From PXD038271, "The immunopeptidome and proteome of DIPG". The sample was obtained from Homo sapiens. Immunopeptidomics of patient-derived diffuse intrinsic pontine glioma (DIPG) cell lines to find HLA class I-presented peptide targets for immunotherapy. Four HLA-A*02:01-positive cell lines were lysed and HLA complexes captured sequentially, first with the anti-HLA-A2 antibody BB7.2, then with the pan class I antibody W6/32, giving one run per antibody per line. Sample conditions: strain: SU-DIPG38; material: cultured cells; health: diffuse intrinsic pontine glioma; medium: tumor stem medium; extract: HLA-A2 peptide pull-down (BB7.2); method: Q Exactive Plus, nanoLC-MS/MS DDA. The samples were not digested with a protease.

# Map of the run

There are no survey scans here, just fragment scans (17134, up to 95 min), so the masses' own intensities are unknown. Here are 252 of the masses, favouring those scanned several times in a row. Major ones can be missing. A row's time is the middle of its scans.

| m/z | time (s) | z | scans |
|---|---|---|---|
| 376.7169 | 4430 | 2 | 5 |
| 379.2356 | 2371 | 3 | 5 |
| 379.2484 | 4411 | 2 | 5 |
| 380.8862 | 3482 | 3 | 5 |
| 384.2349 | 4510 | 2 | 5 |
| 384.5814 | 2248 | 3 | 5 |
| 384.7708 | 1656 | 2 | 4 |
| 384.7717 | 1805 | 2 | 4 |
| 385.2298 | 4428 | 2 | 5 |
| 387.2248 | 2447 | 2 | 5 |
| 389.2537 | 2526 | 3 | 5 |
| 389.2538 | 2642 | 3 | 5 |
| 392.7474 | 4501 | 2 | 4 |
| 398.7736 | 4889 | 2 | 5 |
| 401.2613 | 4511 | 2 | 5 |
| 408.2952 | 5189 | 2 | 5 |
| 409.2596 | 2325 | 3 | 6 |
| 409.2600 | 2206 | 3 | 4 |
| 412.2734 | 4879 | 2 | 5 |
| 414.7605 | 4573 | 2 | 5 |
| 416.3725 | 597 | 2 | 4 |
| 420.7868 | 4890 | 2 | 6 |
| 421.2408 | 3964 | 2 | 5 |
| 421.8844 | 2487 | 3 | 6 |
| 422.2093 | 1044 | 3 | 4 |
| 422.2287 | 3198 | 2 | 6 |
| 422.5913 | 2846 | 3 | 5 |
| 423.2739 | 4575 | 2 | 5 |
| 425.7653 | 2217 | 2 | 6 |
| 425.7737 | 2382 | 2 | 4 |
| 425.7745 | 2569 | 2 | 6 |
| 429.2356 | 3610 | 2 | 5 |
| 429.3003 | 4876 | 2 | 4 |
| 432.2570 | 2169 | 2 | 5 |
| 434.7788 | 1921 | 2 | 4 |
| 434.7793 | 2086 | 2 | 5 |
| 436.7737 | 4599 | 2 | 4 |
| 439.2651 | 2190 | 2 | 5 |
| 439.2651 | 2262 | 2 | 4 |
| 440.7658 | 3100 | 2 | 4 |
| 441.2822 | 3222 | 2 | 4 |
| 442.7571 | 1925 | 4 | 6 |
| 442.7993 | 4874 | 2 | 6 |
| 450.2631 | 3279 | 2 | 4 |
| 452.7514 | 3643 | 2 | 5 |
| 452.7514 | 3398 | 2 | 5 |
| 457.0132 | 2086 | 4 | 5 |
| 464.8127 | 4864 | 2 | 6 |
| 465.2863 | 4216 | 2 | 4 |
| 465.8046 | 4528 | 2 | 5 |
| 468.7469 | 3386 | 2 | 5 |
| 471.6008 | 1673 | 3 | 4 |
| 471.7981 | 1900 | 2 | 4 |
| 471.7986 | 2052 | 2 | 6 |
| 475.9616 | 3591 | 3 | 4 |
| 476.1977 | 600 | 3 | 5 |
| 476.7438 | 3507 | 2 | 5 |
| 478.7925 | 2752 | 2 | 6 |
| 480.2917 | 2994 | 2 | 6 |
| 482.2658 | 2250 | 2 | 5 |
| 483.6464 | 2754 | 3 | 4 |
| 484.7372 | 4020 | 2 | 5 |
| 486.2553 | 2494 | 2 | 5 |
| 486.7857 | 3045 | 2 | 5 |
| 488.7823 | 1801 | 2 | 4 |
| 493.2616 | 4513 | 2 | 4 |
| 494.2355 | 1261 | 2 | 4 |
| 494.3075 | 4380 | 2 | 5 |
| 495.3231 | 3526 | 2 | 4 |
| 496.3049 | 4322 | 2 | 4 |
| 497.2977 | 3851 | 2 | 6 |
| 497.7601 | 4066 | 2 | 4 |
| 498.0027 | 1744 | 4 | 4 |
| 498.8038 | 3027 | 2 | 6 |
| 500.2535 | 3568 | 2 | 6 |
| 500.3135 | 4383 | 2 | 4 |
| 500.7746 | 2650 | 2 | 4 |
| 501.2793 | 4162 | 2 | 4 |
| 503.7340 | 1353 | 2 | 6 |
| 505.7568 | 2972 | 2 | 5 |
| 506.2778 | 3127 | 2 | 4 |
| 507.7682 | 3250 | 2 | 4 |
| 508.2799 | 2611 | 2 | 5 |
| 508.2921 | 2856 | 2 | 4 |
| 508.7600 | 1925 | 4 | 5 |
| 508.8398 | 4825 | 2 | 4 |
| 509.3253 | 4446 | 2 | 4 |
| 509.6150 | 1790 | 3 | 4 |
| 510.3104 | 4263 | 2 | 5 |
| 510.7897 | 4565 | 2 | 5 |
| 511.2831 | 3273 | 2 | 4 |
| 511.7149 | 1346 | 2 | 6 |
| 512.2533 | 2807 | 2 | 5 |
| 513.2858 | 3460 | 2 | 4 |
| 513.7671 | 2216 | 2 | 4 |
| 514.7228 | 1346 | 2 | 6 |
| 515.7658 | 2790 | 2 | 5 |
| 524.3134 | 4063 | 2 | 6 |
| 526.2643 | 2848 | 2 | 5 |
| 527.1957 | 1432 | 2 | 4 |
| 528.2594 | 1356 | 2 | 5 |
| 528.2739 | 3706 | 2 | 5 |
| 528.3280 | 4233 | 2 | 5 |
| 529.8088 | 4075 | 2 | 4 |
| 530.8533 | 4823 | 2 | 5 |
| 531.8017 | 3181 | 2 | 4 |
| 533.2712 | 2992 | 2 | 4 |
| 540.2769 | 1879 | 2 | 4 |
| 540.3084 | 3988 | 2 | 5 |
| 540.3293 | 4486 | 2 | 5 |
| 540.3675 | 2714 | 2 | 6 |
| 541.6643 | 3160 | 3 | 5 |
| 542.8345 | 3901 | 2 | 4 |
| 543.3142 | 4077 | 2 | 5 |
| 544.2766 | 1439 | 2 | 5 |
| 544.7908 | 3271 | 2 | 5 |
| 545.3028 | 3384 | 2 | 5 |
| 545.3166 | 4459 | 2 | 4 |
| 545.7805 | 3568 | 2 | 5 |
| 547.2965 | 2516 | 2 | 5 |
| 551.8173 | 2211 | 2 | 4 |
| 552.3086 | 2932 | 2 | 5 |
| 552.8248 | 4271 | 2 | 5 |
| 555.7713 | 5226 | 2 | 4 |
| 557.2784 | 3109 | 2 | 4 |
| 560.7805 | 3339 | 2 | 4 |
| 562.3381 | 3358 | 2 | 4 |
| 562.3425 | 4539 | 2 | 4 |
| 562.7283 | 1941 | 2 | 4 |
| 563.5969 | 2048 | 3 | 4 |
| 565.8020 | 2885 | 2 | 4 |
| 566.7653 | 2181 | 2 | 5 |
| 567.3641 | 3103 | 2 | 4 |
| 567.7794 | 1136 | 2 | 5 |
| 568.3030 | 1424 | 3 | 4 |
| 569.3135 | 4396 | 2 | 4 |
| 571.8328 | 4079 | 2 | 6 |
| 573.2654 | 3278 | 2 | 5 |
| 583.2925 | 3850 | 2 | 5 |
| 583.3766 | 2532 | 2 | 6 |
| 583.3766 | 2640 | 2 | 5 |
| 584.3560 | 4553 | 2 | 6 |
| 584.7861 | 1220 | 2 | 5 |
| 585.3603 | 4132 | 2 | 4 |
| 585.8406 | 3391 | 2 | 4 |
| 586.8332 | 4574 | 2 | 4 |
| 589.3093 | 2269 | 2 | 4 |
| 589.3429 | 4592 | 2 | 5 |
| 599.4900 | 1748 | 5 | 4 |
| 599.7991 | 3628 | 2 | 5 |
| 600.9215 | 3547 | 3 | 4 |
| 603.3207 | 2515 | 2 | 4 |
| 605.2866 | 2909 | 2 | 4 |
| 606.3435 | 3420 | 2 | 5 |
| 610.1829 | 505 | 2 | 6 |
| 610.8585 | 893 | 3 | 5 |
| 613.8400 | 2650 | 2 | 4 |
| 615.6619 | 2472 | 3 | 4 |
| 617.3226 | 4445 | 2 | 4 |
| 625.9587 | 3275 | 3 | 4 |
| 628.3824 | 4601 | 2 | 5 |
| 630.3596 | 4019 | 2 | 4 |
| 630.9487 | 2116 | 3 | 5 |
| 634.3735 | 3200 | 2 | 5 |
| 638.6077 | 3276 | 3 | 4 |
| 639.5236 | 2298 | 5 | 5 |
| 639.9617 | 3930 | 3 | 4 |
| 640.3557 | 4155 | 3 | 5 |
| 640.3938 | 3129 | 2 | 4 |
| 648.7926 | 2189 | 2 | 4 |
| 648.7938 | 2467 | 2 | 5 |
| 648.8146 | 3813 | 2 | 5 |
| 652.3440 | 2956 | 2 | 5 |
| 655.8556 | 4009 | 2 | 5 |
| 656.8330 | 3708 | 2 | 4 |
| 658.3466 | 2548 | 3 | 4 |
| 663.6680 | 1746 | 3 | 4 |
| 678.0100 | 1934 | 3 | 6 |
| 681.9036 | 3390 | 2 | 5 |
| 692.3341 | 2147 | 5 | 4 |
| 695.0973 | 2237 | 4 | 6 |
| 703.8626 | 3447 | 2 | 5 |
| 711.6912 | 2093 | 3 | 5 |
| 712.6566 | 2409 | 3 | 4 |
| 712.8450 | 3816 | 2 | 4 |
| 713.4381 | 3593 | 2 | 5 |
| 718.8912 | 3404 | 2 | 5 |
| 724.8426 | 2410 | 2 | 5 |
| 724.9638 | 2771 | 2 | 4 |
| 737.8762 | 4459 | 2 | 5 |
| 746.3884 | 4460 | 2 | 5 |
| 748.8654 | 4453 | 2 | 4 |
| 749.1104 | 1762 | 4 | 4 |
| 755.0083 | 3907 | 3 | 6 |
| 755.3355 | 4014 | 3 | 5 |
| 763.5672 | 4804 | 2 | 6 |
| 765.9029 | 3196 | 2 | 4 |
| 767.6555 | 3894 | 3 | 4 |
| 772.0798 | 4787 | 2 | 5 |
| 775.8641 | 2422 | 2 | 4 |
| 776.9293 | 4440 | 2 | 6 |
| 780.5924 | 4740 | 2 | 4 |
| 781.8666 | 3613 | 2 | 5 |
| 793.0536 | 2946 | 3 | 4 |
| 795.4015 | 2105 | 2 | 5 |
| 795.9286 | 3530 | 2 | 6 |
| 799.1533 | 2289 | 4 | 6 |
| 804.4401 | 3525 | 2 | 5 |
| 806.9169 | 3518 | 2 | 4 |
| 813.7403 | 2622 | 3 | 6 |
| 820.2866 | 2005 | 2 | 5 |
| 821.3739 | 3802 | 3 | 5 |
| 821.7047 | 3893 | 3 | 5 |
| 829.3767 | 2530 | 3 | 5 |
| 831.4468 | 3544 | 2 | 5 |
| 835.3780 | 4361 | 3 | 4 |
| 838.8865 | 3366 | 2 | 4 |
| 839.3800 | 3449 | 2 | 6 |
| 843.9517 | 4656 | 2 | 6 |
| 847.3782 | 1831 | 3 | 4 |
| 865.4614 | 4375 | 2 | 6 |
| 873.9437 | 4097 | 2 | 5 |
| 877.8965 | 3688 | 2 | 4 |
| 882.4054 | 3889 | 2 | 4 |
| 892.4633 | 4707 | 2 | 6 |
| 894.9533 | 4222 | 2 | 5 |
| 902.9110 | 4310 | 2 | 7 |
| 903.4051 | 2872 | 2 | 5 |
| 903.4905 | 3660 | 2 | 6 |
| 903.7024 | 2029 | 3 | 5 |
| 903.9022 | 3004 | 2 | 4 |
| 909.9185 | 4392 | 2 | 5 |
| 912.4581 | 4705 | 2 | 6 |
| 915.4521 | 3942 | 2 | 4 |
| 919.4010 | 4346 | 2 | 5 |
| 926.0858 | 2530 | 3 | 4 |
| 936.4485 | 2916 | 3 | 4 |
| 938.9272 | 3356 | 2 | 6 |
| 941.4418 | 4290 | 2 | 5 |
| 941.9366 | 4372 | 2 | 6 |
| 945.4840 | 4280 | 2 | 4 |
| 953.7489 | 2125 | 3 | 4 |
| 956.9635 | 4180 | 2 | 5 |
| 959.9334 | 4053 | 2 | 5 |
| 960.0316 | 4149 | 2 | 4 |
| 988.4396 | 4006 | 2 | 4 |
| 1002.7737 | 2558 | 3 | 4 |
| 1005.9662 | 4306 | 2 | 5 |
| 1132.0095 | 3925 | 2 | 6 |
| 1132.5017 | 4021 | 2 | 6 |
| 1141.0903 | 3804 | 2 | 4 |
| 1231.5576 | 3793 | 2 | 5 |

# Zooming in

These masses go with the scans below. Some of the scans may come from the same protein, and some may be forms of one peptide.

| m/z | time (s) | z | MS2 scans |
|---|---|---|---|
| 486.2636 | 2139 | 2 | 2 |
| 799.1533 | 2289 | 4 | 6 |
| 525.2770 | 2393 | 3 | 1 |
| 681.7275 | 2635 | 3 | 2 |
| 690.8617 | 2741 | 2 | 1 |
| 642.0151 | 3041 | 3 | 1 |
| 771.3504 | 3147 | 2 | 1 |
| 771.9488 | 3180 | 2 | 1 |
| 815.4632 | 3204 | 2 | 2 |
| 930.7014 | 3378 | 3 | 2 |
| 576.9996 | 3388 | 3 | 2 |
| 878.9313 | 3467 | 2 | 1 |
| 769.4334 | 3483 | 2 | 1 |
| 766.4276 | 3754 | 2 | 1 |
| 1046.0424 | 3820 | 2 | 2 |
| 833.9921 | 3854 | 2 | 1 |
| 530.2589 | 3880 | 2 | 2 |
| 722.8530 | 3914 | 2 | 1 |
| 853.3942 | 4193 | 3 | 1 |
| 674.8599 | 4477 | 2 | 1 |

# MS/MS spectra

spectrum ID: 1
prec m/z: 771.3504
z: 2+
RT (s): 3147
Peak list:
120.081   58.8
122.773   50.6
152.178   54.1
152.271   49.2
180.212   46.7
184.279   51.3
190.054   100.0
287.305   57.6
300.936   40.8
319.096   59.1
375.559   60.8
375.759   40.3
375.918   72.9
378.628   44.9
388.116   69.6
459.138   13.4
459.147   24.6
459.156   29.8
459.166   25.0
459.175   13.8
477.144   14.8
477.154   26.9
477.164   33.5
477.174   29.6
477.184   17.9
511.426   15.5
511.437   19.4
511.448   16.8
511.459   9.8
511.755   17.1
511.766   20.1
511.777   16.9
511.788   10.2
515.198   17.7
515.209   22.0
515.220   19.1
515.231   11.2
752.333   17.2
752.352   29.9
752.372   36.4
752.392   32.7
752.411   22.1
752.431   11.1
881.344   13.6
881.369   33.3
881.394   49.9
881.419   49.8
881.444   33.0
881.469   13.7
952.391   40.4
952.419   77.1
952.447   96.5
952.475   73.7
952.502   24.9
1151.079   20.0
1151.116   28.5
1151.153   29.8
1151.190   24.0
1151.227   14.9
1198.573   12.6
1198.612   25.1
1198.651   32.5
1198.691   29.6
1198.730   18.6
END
Plausible peptides:
1) (+42.01)-M(+15.99)ESAIAEGGASRFSA (0.90)
Ion assignments:
752.372	y8
881.419	y9
952.447	y10
190.054	b1
319.096	b2
477.164	b4
388.116	b3-H2O
459.156	b4-H2O
120.081	F immonium

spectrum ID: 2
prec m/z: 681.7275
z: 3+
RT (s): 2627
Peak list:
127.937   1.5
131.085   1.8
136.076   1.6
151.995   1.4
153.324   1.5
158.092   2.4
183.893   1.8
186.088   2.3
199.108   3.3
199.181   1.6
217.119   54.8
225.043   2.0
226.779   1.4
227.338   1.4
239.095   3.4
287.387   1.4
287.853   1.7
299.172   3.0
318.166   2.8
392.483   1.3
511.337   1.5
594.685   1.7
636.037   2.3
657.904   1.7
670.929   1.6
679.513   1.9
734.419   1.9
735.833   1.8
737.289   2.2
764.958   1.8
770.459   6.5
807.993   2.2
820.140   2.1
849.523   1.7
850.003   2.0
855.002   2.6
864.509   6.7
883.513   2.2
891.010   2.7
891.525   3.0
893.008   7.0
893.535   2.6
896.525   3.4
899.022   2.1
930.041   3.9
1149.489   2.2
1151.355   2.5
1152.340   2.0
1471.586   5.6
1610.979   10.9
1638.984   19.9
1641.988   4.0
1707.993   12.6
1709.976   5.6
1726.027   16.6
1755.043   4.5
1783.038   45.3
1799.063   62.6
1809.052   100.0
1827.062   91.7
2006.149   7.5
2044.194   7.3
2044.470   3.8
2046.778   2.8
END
Plausible peptides:
1) NALIVRYTRKVPQVSTPT (0.90)
Ion assignments:
217.119	y2
318.166	y3
186.088	b2
299.172	b3
657.904	b11++
770.459	b13++
1638.984	b14
1726.027	b15
1827.062	b16
199.108	y2-H2O
1707.993	b15-H2O
855.002	b15-NH3++
1809.052	b16-H2O
158.092	a2
1610.979	a14
1799.063	a16
136.076	Y immonium

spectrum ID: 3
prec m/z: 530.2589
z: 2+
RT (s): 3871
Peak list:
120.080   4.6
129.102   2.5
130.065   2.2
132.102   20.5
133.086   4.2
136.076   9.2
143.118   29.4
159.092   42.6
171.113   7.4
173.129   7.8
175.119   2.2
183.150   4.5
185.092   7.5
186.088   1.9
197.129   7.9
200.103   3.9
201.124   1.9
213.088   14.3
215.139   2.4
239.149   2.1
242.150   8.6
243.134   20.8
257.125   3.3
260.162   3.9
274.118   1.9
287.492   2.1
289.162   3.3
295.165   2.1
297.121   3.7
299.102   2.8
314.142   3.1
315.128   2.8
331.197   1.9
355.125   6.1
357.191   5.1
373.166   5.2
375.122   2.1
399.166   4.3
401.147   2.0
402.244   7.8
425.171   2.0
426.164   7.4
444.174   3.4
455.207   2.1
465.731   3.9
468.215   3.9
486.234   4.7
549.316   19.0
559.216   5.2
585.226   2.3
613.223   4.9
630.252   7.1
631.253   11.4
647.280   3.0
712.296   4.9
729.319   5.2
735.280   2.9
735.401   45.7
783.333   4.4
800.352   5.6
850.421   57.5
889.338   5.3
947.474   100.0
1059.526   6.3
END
Plausible peptides:
1) GLWEENAQL (0.99)
Ion assignments:
132.102	y1
260.162	y2
331.197	y3
171.113	b2
357.191	b3
486.234	b4
729.319	b6
800.352	b7
242.150	y2-H2O
243.134	y2-NH3
712.296	b6-NH3
783.333	b7-NH3
143.118	a2
297.121	internal-ENA-H2O
315.128	internal-ENA
444.174	internal-EENA
559.216	internal-WEEN
159.092	W immonium

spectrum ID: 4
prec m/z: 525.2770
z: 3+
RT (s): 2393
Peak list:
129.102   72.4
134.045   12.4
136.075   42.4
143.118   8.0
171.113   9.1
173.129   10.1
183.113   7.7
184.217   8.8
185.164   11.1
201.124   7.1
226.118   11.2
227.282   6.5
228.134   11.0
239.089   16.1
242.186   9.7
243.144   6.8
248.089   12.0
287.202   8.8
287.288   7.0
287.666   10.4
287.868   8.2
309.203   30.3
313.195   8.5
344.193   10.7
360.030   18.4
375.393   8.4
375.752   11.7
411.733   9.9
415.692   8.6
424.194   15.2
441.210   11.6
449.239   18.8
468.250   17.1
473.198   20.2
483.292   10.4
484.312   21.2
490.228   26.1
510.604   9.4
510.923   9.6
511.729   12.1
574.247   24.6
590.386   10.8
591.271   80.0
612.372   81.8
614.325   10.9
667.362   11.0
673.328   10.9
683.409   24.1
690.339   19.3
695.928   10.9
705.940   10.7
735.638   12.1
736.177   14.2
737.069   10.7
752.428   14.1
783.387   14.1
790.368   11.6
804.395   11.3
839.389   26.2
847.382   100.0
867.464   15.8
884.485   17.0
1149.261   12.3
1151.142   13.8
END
Plausible peptides:
1) (+42.01)-SLKLQASNVTNKND (0.99)
Ion assignments:
134.045	y1
248.089	y2
490.228	y4
591.271	y5
690.339	y6
804.395	y7
484.312	b4
612.372	b5
683.409	b6
884.485	b8
473.198	y4-NH3
574.247	y5-NH3
673.328	y6-NH3
752.428	b7-H2O
867.464	b8-NH3
344.193	internal-TNK

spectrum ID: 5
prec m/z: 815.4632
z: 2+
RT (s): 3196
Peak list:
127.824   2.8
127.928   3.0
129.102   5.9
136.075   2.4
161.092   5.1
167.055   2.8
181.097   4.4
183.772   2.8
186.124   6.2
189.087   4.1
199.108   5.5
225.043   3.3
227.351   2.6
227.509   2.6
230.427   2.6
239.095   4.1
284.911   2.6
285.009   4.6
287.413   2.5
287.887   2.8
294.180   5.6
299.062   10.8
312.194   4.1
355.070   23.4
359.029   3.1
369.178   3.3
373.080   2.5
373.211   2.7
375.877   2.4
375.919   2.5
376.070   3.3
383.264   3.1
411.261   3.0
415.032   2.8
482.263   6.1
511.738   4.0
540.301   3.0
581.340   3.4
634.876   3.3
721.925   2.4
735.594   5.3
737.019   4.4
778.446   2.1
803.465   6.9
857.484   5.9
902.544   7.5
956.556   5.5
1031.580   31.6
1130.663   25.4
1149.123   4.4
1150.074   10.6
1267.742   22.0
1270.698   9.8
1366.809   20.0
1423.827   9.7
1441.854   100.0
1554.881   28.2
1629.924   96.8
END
Plausible peptides:
1) STPTLVEVSRSLGKVG (0.90)
Ion assignments:
803.465	y8
902.544	y9
1031.580	y10
1130.663	y11
1441.854	y14
189.087	b2
1270.698	b12
1554.881	b15
1423.827	y14-H2O
369.178	b4-H2O
482.263	b5-H2O
581.340	b6-H2O
161.092	a2
1629.924	p
181.097	internal-TP-H2O
186.124	internal-GK
199.108	internal-TP
294.180	internal-PTL-H2O
312.194	internal-PTL
411.261	internal-PTLV
540.301	internal-PTLVE

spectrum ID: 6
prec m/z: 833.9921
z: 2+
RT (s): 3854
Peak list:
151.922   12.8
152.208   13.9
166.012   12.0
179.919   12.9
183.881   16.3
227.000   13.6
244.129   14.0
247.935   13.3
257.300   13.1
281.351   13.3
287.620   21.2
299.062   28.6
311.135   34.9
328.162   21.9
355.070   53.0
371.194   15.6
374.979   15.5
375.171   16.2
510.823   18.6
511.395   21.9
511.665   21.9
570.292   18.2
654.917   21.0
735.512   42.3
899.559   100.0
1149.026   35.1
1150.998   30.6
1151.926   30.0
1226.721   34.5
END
Plausible peptides:
1) QAQIEVVPSASALIIK (0.90)
Ion assignments:
899.559	y9
1226.721	y12
328.162	b3
570.292	b5
311.135	b3-NH3
371.194	internal-QIE

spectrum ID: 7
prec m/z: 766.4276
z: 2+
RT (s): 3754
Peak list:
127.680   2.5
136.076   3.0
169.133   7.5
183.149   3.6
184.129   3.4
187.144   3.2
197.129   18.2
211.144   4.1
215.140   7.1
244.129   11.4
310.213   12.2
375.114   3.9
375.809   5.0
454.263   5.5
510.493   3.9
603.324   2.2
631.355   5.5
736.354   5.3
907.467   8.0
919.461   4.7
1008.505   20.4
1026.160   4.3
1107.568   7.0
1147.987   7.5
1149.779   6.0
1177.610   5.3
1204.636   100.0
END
Plausible peptides:
1) ITIPVTFESRAQLG (0.90)
Ion assignments:
631.355	y6
907.467	y8
1008.505	y9
1204.636	y11
215.140	b2
197.129	b2-H2O
310.213	b3-H2O
187.144	a2
183.149	internal-IP-CO
211.144	internal-IP

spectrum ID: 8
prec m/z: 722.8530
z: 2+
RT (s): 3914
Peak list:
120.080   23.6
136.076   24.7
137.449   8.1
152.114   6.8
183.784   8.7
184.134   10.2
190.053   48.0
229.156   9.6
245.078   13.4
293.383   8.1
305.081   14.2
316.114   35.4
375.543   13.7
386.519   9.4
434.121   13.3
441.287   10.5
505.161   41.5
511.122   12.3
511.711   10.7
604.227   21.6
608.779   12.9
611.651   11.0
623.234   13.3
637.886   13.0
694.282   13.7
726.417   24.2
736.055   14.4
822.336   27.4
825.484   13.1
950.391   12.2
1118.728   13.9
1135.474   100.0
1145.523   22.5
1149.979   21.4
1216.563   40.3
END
Plausible peptides:
1) (+42.01)-M(+15.99)DEAVGDLKQALP (0.99)
Ion assignments:
229.156	y2
190.053	b1
305.081	b2
434.121	b3
505.161	b4
604.227	b5
1145.523	b10
1216.563	b11
608.779	b11++
316.114	internal-DEA

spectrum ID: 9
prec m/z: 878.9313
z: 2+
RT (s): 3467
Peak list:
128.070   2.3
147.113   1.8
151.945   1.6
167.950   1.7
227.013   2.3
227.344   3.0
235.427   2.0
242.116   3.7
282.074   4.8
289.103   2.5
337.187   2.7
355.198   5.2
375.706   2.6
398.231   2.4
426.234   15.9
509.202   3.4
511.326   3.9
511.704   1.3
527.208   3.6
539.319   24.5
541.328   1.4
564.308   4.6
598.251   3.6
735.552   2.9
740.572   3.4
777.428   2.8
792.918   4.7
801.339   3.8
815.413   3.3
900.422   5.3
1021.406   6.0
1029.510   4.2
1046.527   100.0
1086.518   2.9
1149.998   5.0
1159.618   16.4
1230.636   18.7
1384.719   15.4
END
Plausible peptides:
1) VVTGGSSGIGKCIAIECY (0.55)
2) something else (0.45)
Ion assignments:
527.208	y4
598.251	y5
815.413	b10
1046.527	b12
1159.618	b13
1230.636	b14
509.202	y4-H2O
1029.510	b12-NH3

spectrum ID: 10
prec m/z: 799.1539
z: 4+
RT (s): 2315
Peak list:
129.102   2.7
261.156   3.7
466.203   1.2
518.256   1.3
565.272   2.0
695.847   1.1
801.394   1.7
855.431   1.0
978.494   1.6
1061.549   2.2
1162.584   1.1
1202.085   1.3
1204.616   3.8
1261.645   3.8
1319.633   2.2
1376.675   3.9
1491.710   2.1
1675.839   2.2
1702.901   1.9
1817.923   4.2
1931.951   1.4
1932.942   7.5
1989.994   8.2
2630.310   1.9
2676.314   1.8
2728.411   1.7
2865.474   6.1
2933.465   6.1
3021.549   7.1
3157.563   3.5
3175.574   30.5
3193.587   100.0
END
Plausible peptides: none found

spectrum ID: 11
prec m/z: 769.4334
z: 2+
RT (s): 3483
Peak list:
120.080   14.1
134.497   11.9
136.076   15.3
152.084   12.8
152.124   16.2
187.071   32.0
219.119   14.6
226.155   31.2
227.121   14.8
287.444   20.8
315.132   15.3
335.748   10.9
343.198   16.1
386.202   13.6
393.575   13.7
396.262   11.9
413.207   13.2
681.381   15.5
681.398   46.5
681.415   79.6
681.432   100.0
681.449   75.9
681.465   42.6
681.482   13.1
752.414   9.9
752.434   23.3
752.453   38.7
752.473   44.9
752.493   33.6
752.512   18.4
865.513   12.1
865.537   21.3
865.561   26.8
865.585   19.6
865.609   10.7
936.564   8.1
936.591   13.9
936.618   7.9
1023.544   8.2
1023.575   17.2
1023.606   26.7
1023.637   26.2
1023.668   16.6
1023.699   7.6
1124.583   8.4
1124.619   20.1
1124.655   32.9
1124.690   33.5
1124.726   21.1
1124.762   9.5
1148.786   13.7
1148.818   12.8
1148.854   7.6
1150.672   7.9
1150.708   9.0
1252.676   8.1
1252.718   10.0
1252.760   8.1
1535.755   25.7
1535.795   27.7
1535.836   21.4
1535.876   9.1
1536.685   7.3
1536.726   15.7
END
Plausible peptides:
1) GEVGATSALAPKIGPLG (0.99)
Ion assignments:
343.198	y4
681.432	y7
752.473	y8
865.561	y9
936.591	y10
1023.606	y11
1124.655	y12
1252.718	y14
187.071	b2
1252.676	b14
396.262	internal-PKIG

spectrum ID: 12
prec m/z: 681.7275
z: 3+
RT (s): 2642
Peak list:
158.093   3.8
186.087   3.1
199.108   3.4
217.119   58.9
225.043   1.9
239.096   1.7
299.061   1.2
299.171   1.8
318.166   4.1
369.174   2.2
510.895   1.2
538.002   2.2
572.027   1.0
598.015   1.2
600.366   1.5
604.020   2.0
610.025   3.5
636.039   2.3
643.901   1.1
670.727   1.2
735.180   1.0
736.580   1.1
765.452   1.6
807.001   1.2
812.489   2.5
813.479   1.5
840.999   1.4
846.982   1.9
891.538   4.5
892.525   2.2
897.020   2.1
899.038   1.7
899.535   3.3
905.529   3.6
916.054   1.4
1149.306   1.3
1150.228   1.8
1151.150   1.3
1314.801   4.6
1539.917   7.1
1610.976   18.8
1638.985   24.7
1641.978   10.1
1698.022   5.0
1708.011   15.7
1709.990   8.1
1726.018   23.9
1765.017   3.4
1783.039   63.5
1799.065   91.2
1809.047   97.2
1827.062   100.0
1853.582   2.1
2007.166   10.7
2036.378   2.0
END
Same precursor as scan 2 and at about the same time. Recurring here: scan 2's b2, b3, b14, b15, b16, y2 and y3.
Plausible peptides:
1) NALIVRYTRKVPQVSTPT (0.90)
Ion assignments:
217.119	y2
318.166	y3
186.087	b2
299.171	b3
1314.801	b11
1539.917	b13
1638.985	b14
1726.018	b15
1827.062	b16
199.108	y2-H2O
1708.011	b15-H2O
1809.047	b16-H2O
905.529	b16-NH3++
158.093	a2
1698.022	a15
1799.065	a16

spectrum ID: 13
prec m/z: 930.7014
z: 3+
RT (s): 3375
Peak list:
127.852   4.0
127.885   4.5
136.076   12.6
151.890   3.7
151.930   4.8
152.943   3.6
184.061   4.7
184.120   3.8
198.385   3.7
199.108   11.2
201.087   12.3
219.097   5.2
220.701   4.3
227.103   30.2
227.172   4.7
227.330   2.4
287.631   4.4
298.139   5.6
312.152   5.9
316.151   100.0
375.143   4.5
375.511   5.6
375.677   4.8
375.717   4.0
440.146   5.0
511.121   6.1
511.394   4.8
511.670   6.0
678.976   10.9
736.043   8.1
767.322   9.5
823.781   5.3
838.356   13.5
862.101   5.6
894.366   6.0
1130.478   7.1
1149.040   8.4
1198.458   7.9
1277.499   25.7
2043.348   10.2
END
Plausible peptides:
1) PVDPDNEAYEM(+15.99)PSEEGYQDYEPEA (0.90)
Ion assignments:
219.097	y2
316.151	y3
312.152	b3
767.322	b7
838.356	b8
1130.478	b10
1277.499	b11
201.087	y2-H2O
298.139	y3-H2O
199.108	internal-EP-CO
227.103	internal-EP
440.146	internal-YEM(+15.99)
136.076	Y immonium

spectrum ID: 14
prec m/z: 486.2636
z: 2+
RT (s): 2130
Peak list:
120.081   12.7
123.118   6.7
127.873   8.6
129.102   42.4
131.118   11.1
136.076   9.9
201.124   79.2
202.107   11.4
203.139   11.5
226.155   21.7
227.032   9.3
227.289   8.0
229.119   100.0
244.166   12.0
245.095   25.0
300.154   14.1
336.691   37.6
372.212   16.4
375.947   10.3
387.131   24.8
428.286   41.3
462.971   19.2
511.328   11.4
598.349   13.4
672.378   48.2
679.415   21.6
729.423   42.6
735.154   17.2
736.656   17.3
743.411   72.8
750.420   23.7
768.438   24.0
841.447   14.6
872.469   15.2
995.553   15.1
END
Plausible peptides:
1) VEAPM(+15.99)PKLA (0.99)
Ion assignments:
203.139	y2
428.286	y4
672.378	y6
336.691	y6++
743.411	y7
372.212	y7++
872.469	y8
229.119	b2
300.154	b3
511.328	y5-CH4SO
679.415	y7-CH4SO
201.124	a2
226.155	internal-PK
245.095	internal-PM(+15.99)

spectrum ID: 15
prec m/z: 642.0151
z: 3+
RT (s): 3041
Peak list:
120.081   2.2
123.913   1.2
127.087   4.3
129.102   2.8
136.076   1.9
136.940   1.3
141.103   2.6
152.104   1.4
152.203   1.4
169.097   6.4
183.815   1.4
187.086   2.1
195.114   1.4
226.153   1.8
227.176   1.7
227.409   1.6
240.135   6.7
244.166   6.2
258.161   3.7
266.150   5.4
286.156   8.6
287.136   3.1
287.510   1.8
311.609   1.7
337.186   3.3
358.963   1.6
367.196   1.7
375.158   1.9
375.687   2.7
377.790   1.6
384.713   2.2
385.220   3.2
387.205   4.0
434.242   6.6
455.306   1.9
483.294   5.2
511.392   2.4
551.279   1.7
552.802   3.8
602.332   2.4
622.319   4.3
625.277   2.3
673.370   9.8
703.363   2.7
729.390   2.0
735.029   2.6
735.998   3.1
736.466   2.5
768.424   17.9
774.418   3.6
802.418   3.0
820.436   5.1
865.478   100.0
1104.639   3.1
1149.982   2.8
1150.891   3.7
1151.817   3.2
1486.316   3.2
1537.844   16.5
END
Plausible peptides:
1) VWTPPAPAPAAPPSTPAAPK (0.90)
Ion assignments:
244.166	y2
483.294	y5
768.424	y8
384.713	y8++
865.478	y9
552.802	y12++
1537.844	y17
286.156	b2
387.205	b3
820.436	b8
129.102	y1-H2O
802.418	b8-H2O
258.161	a2
141.103	internal-PA-CO
169.097	internal-PA
195.114	internal-PP
240.135	internal-APA
266.150	internal-PPA
337.186	internal-PAPA
367.196	internal-TPPA
434.242	internal-PPAPA
551.279	internal-PPSTPA

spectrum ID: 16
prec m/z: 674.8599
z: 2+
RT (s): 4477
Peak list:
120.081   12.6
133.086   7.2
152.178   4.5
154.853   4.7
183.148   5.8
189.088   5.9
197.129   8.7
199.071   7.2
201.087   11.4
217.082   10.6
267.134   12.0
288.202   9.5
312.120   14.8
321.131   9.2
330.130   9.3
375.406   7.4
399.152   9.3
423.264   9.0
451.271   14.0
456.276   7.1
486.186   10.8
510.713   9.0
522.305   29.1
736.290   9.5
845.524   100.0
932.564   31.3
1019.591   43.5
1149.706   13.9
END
Plausible peptides:
1) (+42.01)-ASESSPLLAYRL (0.99)
Ion assignments:
288.202	y2
451.271	y3
522.305	y4
845.524	y7
423.264	y7++
932.564	y8
1019.591	y9
201.087	b2
330.130	b3
312.120	b3-H2O
399.152	b4-H2O
486.186	b5-H2O
189.088	internal-SE-CO
199.071	internal-SE-H2O
217.082	internal-SE

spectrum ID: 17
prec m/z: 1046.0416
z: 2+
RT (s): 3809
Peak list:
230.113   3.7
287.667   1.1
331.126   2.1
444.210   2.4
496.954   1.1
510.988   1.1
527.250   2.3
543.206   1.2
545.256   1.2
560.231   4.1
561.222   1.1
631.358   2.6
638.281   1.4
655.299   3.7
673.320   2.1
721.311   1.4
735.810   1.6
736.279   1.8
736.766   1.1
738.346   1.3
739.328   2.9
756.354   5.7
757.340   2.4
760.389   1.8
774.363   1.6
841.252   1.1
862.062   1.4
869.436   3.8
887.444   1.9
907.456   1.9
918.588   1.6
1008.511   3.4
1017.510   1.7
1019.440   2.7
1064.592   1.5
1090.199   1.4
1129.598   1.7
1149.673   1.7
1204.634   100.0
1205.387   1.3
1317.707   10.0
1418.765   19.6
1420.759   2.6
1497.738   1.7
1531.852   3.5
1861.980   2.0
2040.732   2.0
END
Relative to scan 7, this peptide measures about 559.23 Da heavier. The peaks in common include that scan's y6, y8, y9 and y11. Shifted by that mass: scan 7's b2 to 774.363 (b7 here).
Plausible peptides:
1) TQSNEITIPVTFESRAQLG (0.99)
Ion assignments:
631.358	y6
760.389	y7
907.456	y8
1008.511	y9
1204.634	y11
1317.707	y12
1418.765	y13
1531.852	y14
1861.980	y17
230.113	b2
560.231	b5
673.320	b6
774.363	b7
887.444	b8
543.206	b5-NH3
655.299	b6-H2O
756.354	b7-H2O
757.340	b7-NH3
869.436	b8-H2O
331.126	internal-SNE
444.210	internal-SNEI

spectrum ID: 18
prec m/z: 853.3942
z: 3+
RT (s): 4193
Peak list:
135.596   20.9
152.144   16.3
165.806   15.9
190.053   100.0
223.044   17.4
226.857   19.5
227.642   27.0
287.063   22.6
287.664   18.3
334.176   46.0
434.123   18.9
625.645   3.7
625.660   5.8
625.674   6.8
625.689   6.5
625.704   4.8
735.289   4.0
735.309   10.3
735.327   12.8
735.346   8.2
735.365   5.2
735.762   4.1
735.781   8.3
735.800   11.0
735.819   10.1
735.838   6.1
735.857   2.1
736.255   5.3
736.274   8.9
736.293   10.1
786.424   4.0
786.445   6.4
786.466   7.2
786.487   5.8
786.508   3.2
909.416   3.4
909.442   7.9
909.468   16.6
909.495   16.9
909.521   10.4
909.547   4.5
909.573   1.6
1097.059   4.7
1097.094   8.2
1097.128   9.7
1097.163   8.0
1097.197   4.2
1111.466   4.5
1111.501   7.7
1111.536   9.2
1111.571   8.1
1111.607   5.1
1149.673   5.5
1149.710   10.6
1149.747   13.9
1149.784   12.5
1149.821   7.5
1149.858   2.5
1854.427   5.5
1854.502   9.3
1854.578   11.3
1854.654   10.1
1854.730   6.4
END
Plausible peptides:
1) (+42.01)-M(+15.99)EDLDQSPLVSSSDSPPRPQPAF (0.60)
2) something else (0.40)
Ion assignments:
334.176	y3
909.495	y8
190.053	b1
434.123	b3

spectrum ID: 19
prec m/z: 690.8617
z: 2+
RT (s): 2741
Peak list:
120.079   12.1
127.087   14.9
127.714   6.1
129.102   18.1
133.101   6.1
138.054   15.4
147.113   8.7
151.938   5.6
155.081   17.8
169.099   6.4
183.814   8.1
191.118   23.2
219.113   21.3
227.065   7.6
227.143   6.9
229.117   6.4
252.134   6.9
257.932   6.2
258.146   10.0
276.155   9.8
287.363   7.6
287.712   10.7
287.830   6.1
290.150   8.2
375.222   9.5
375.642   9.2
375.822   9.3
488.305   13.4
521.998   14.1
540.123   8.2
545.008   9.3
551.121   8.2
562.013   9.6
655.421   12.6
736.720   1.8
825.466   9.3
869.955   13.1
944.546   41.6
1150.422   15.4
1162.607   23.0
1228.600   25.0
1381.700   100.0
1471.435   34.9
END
Plausible peptides:
1) AFAM(+15.99)TNQILVEK (0.99)
Ion assignments:
147.113	y1
276.155	y2
375.222	y3
488.305	y4
944.546	y8
1162.607	y10
219.113	b2
290.150	b3
129.102	y1-H2O
258.146	y2-H2O
191.118	a2
120.079	F immonium

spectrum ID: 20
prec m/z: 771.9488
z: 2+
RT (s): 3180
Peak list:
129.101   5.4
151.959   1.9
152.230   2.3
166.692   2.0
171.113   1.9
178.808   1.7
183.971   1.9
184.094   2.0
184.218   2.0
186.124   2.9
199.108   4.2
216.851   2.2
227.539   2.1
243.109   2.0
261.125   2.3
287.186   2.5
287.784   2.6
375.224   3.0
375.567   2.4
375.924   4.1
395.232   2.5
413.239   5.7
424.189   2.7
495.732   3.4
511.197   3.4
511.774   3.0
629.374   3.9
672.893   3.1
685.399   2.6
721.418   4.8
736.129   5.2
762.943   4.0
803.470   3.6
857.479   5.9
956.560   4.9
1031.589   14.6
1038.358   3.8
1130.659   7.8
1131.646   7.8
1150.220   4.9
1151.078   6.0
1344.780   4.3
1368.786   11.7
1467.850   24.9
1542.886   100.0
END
Relative to scan 5, the neutral mass is about 87.03 Da lighter. Recurring here: scan 5's y8, y10 and y11. Shifted by that mass: that scan's b15 to 1467.850 (b14 here).
Plausible peptides:
1) TPTLVEVSRSLGKVG (0.99)
Ion assignments:
803.470	y8
1031.589	y10
1130.659	y11
1344.780	y13
672.893	y13++
721.418	y14++
199.108	b2
413.239	b4
1368.786	b13
1467.850	b14
395.232	b4-H2O
171.113	a2
762.943	p-H2O++
1542.886	p

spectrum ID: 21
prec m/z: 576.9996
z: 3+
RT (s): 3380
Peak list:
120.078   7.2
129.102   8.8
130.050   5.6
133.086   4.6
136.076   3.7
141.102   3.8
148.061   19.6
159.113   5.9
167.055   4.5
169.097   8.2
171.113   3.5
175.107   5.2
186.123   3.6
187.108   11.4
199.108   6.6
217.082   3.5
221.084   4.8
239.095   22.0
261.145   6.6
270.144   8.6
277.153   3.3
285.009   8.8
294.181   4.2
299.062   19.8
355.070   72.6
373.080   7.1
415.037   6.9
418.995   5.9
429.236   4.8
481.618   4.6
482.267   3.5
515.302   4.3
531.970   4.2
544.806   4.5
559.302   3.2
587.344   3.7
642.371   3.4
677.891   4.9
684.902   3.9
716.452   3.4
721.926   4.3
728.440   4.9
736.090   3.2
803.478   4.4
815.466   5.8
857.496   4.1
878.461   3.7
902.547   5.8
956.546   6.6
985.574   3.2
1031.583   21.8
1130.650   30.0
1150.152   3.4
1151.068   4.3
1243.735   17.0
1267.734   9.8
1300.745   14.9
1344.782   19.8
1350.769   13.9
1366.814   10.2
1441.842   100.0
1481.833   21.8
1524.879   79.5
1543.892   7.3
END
Compared with scan 5, this peptide measures about 99.07 Da heavier. Shared peaks include scan 5's y8, y9, y10, y11 and y14.
Plausible peptides:
1) VSTPTLVEVSRSLGKVG (0.99)
Ion assignments:
175.107	y2
716.452	y7
803.478	y8
902.547	y9
1031.583	y10
1130.650	y11
1243.735	y12
1344.782	y13
1441.842	y14
815.466	y16++
187.108	b2
1524.879	y15-H2O
169.097	b2-H2O
270.144	b3-H2O
159.113	a2
171.113	internal-LG
186.123	internal-GK
199.108	internal-TP

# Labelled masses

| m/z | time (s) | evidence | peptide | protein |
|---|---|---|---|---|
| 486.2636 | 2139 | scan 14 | VEAPM(+15.99)PKLA | HSPB1 |
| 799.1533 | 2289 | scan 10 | unlabelled | - |
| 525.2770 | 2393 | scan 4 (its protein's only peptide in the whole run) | (+42.01)-SLKLQASNVTNKND | RALY (rests on one peptide) |
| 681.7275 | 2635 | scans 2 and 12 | NALIVRYTRKVPQVSTPT | ALB of Bos taurus, a contaminant |
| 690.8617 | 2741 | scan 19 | AFAM(+15.99)TNQILVEK | CPS1 |
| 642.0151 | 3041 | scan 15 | VWTPPAPAPAAPPSTPAAPK | RTN4 |
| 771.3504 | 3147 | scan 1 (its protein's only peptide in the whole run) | (+42.01)-M(+15.99)ESAIAEGGASRFSA | EIF4G2 (rests on one peptide) |
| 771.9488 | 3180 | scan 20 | TPTLVEVSRSLGKVG | ALB of Bos taurus, a contaminant |
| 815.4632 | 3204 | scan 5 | STPTLVEVSRSLGKVG | ALB of Bos taurus, a contaminant |
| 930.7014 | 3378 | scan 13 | PVDPDNEAYEM(+15.99)PSEEGYQDYEPEA | SNCA |
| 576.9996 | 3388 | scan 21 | VSTPTLVEVSRSLGKVG | ALB of Bos taurus, a contaminant |
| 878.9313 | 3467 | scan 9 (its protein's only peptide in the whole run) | VVTGGSSGIGKCIAIECY (uncertain) | KDSR, if the peptide is right (rests on one peptide) |
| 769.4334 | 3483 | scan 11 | GEVGATSALAPKIGPLG | RPL12 |
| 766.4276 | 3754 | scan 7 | ITIPVTFESRAQLG | HSPB1 |
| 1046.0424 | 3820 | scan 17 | TQSNEITIPVTFESRAQLG | HSPB1 |
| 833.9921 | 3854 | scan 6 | QAQIEVVPSASALIIK | RPL12 |
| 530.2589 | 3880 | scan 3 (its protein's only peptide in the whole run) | GLWEENAQL | FAM184B (rests on one peptide) |
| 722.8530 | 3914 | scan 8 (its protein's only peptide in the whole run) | (+42.01)-M(+15.99)DEAVGDLKQALP | TRIP13 (rests on one peptide) |
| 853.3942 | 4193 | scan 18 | (+42.01)-M(+15.99)EDLDQSPLVSSSDSPPRPQPAF (uncertain) | RTN4, if the peptide is right |
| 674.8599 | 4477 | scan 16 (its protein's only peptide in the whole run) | (+42.01)-ASESSPLLAYRL | SLC12A9 (rests on one peptide) |

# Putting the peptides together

- Scans 2, 5, 12, 20 and 21: 4 peptides of Albumin (ALB, P02769, Bos taurus), a common contaminant. These scans cover residues 428-457 of its 607 residues.
- Scans 6 and 11: 2 peptides of Large ribosomal subunit protein uL11 (RPL12, P30050). These scans cover residues 20-36 and 68-83 of its 165 residues.
- Scans 7, 14 and 17: 3 peptides of Heat shock protein beta-1 (HSPB1, P04792). These scans cover residues 165-192 of its 205 residues.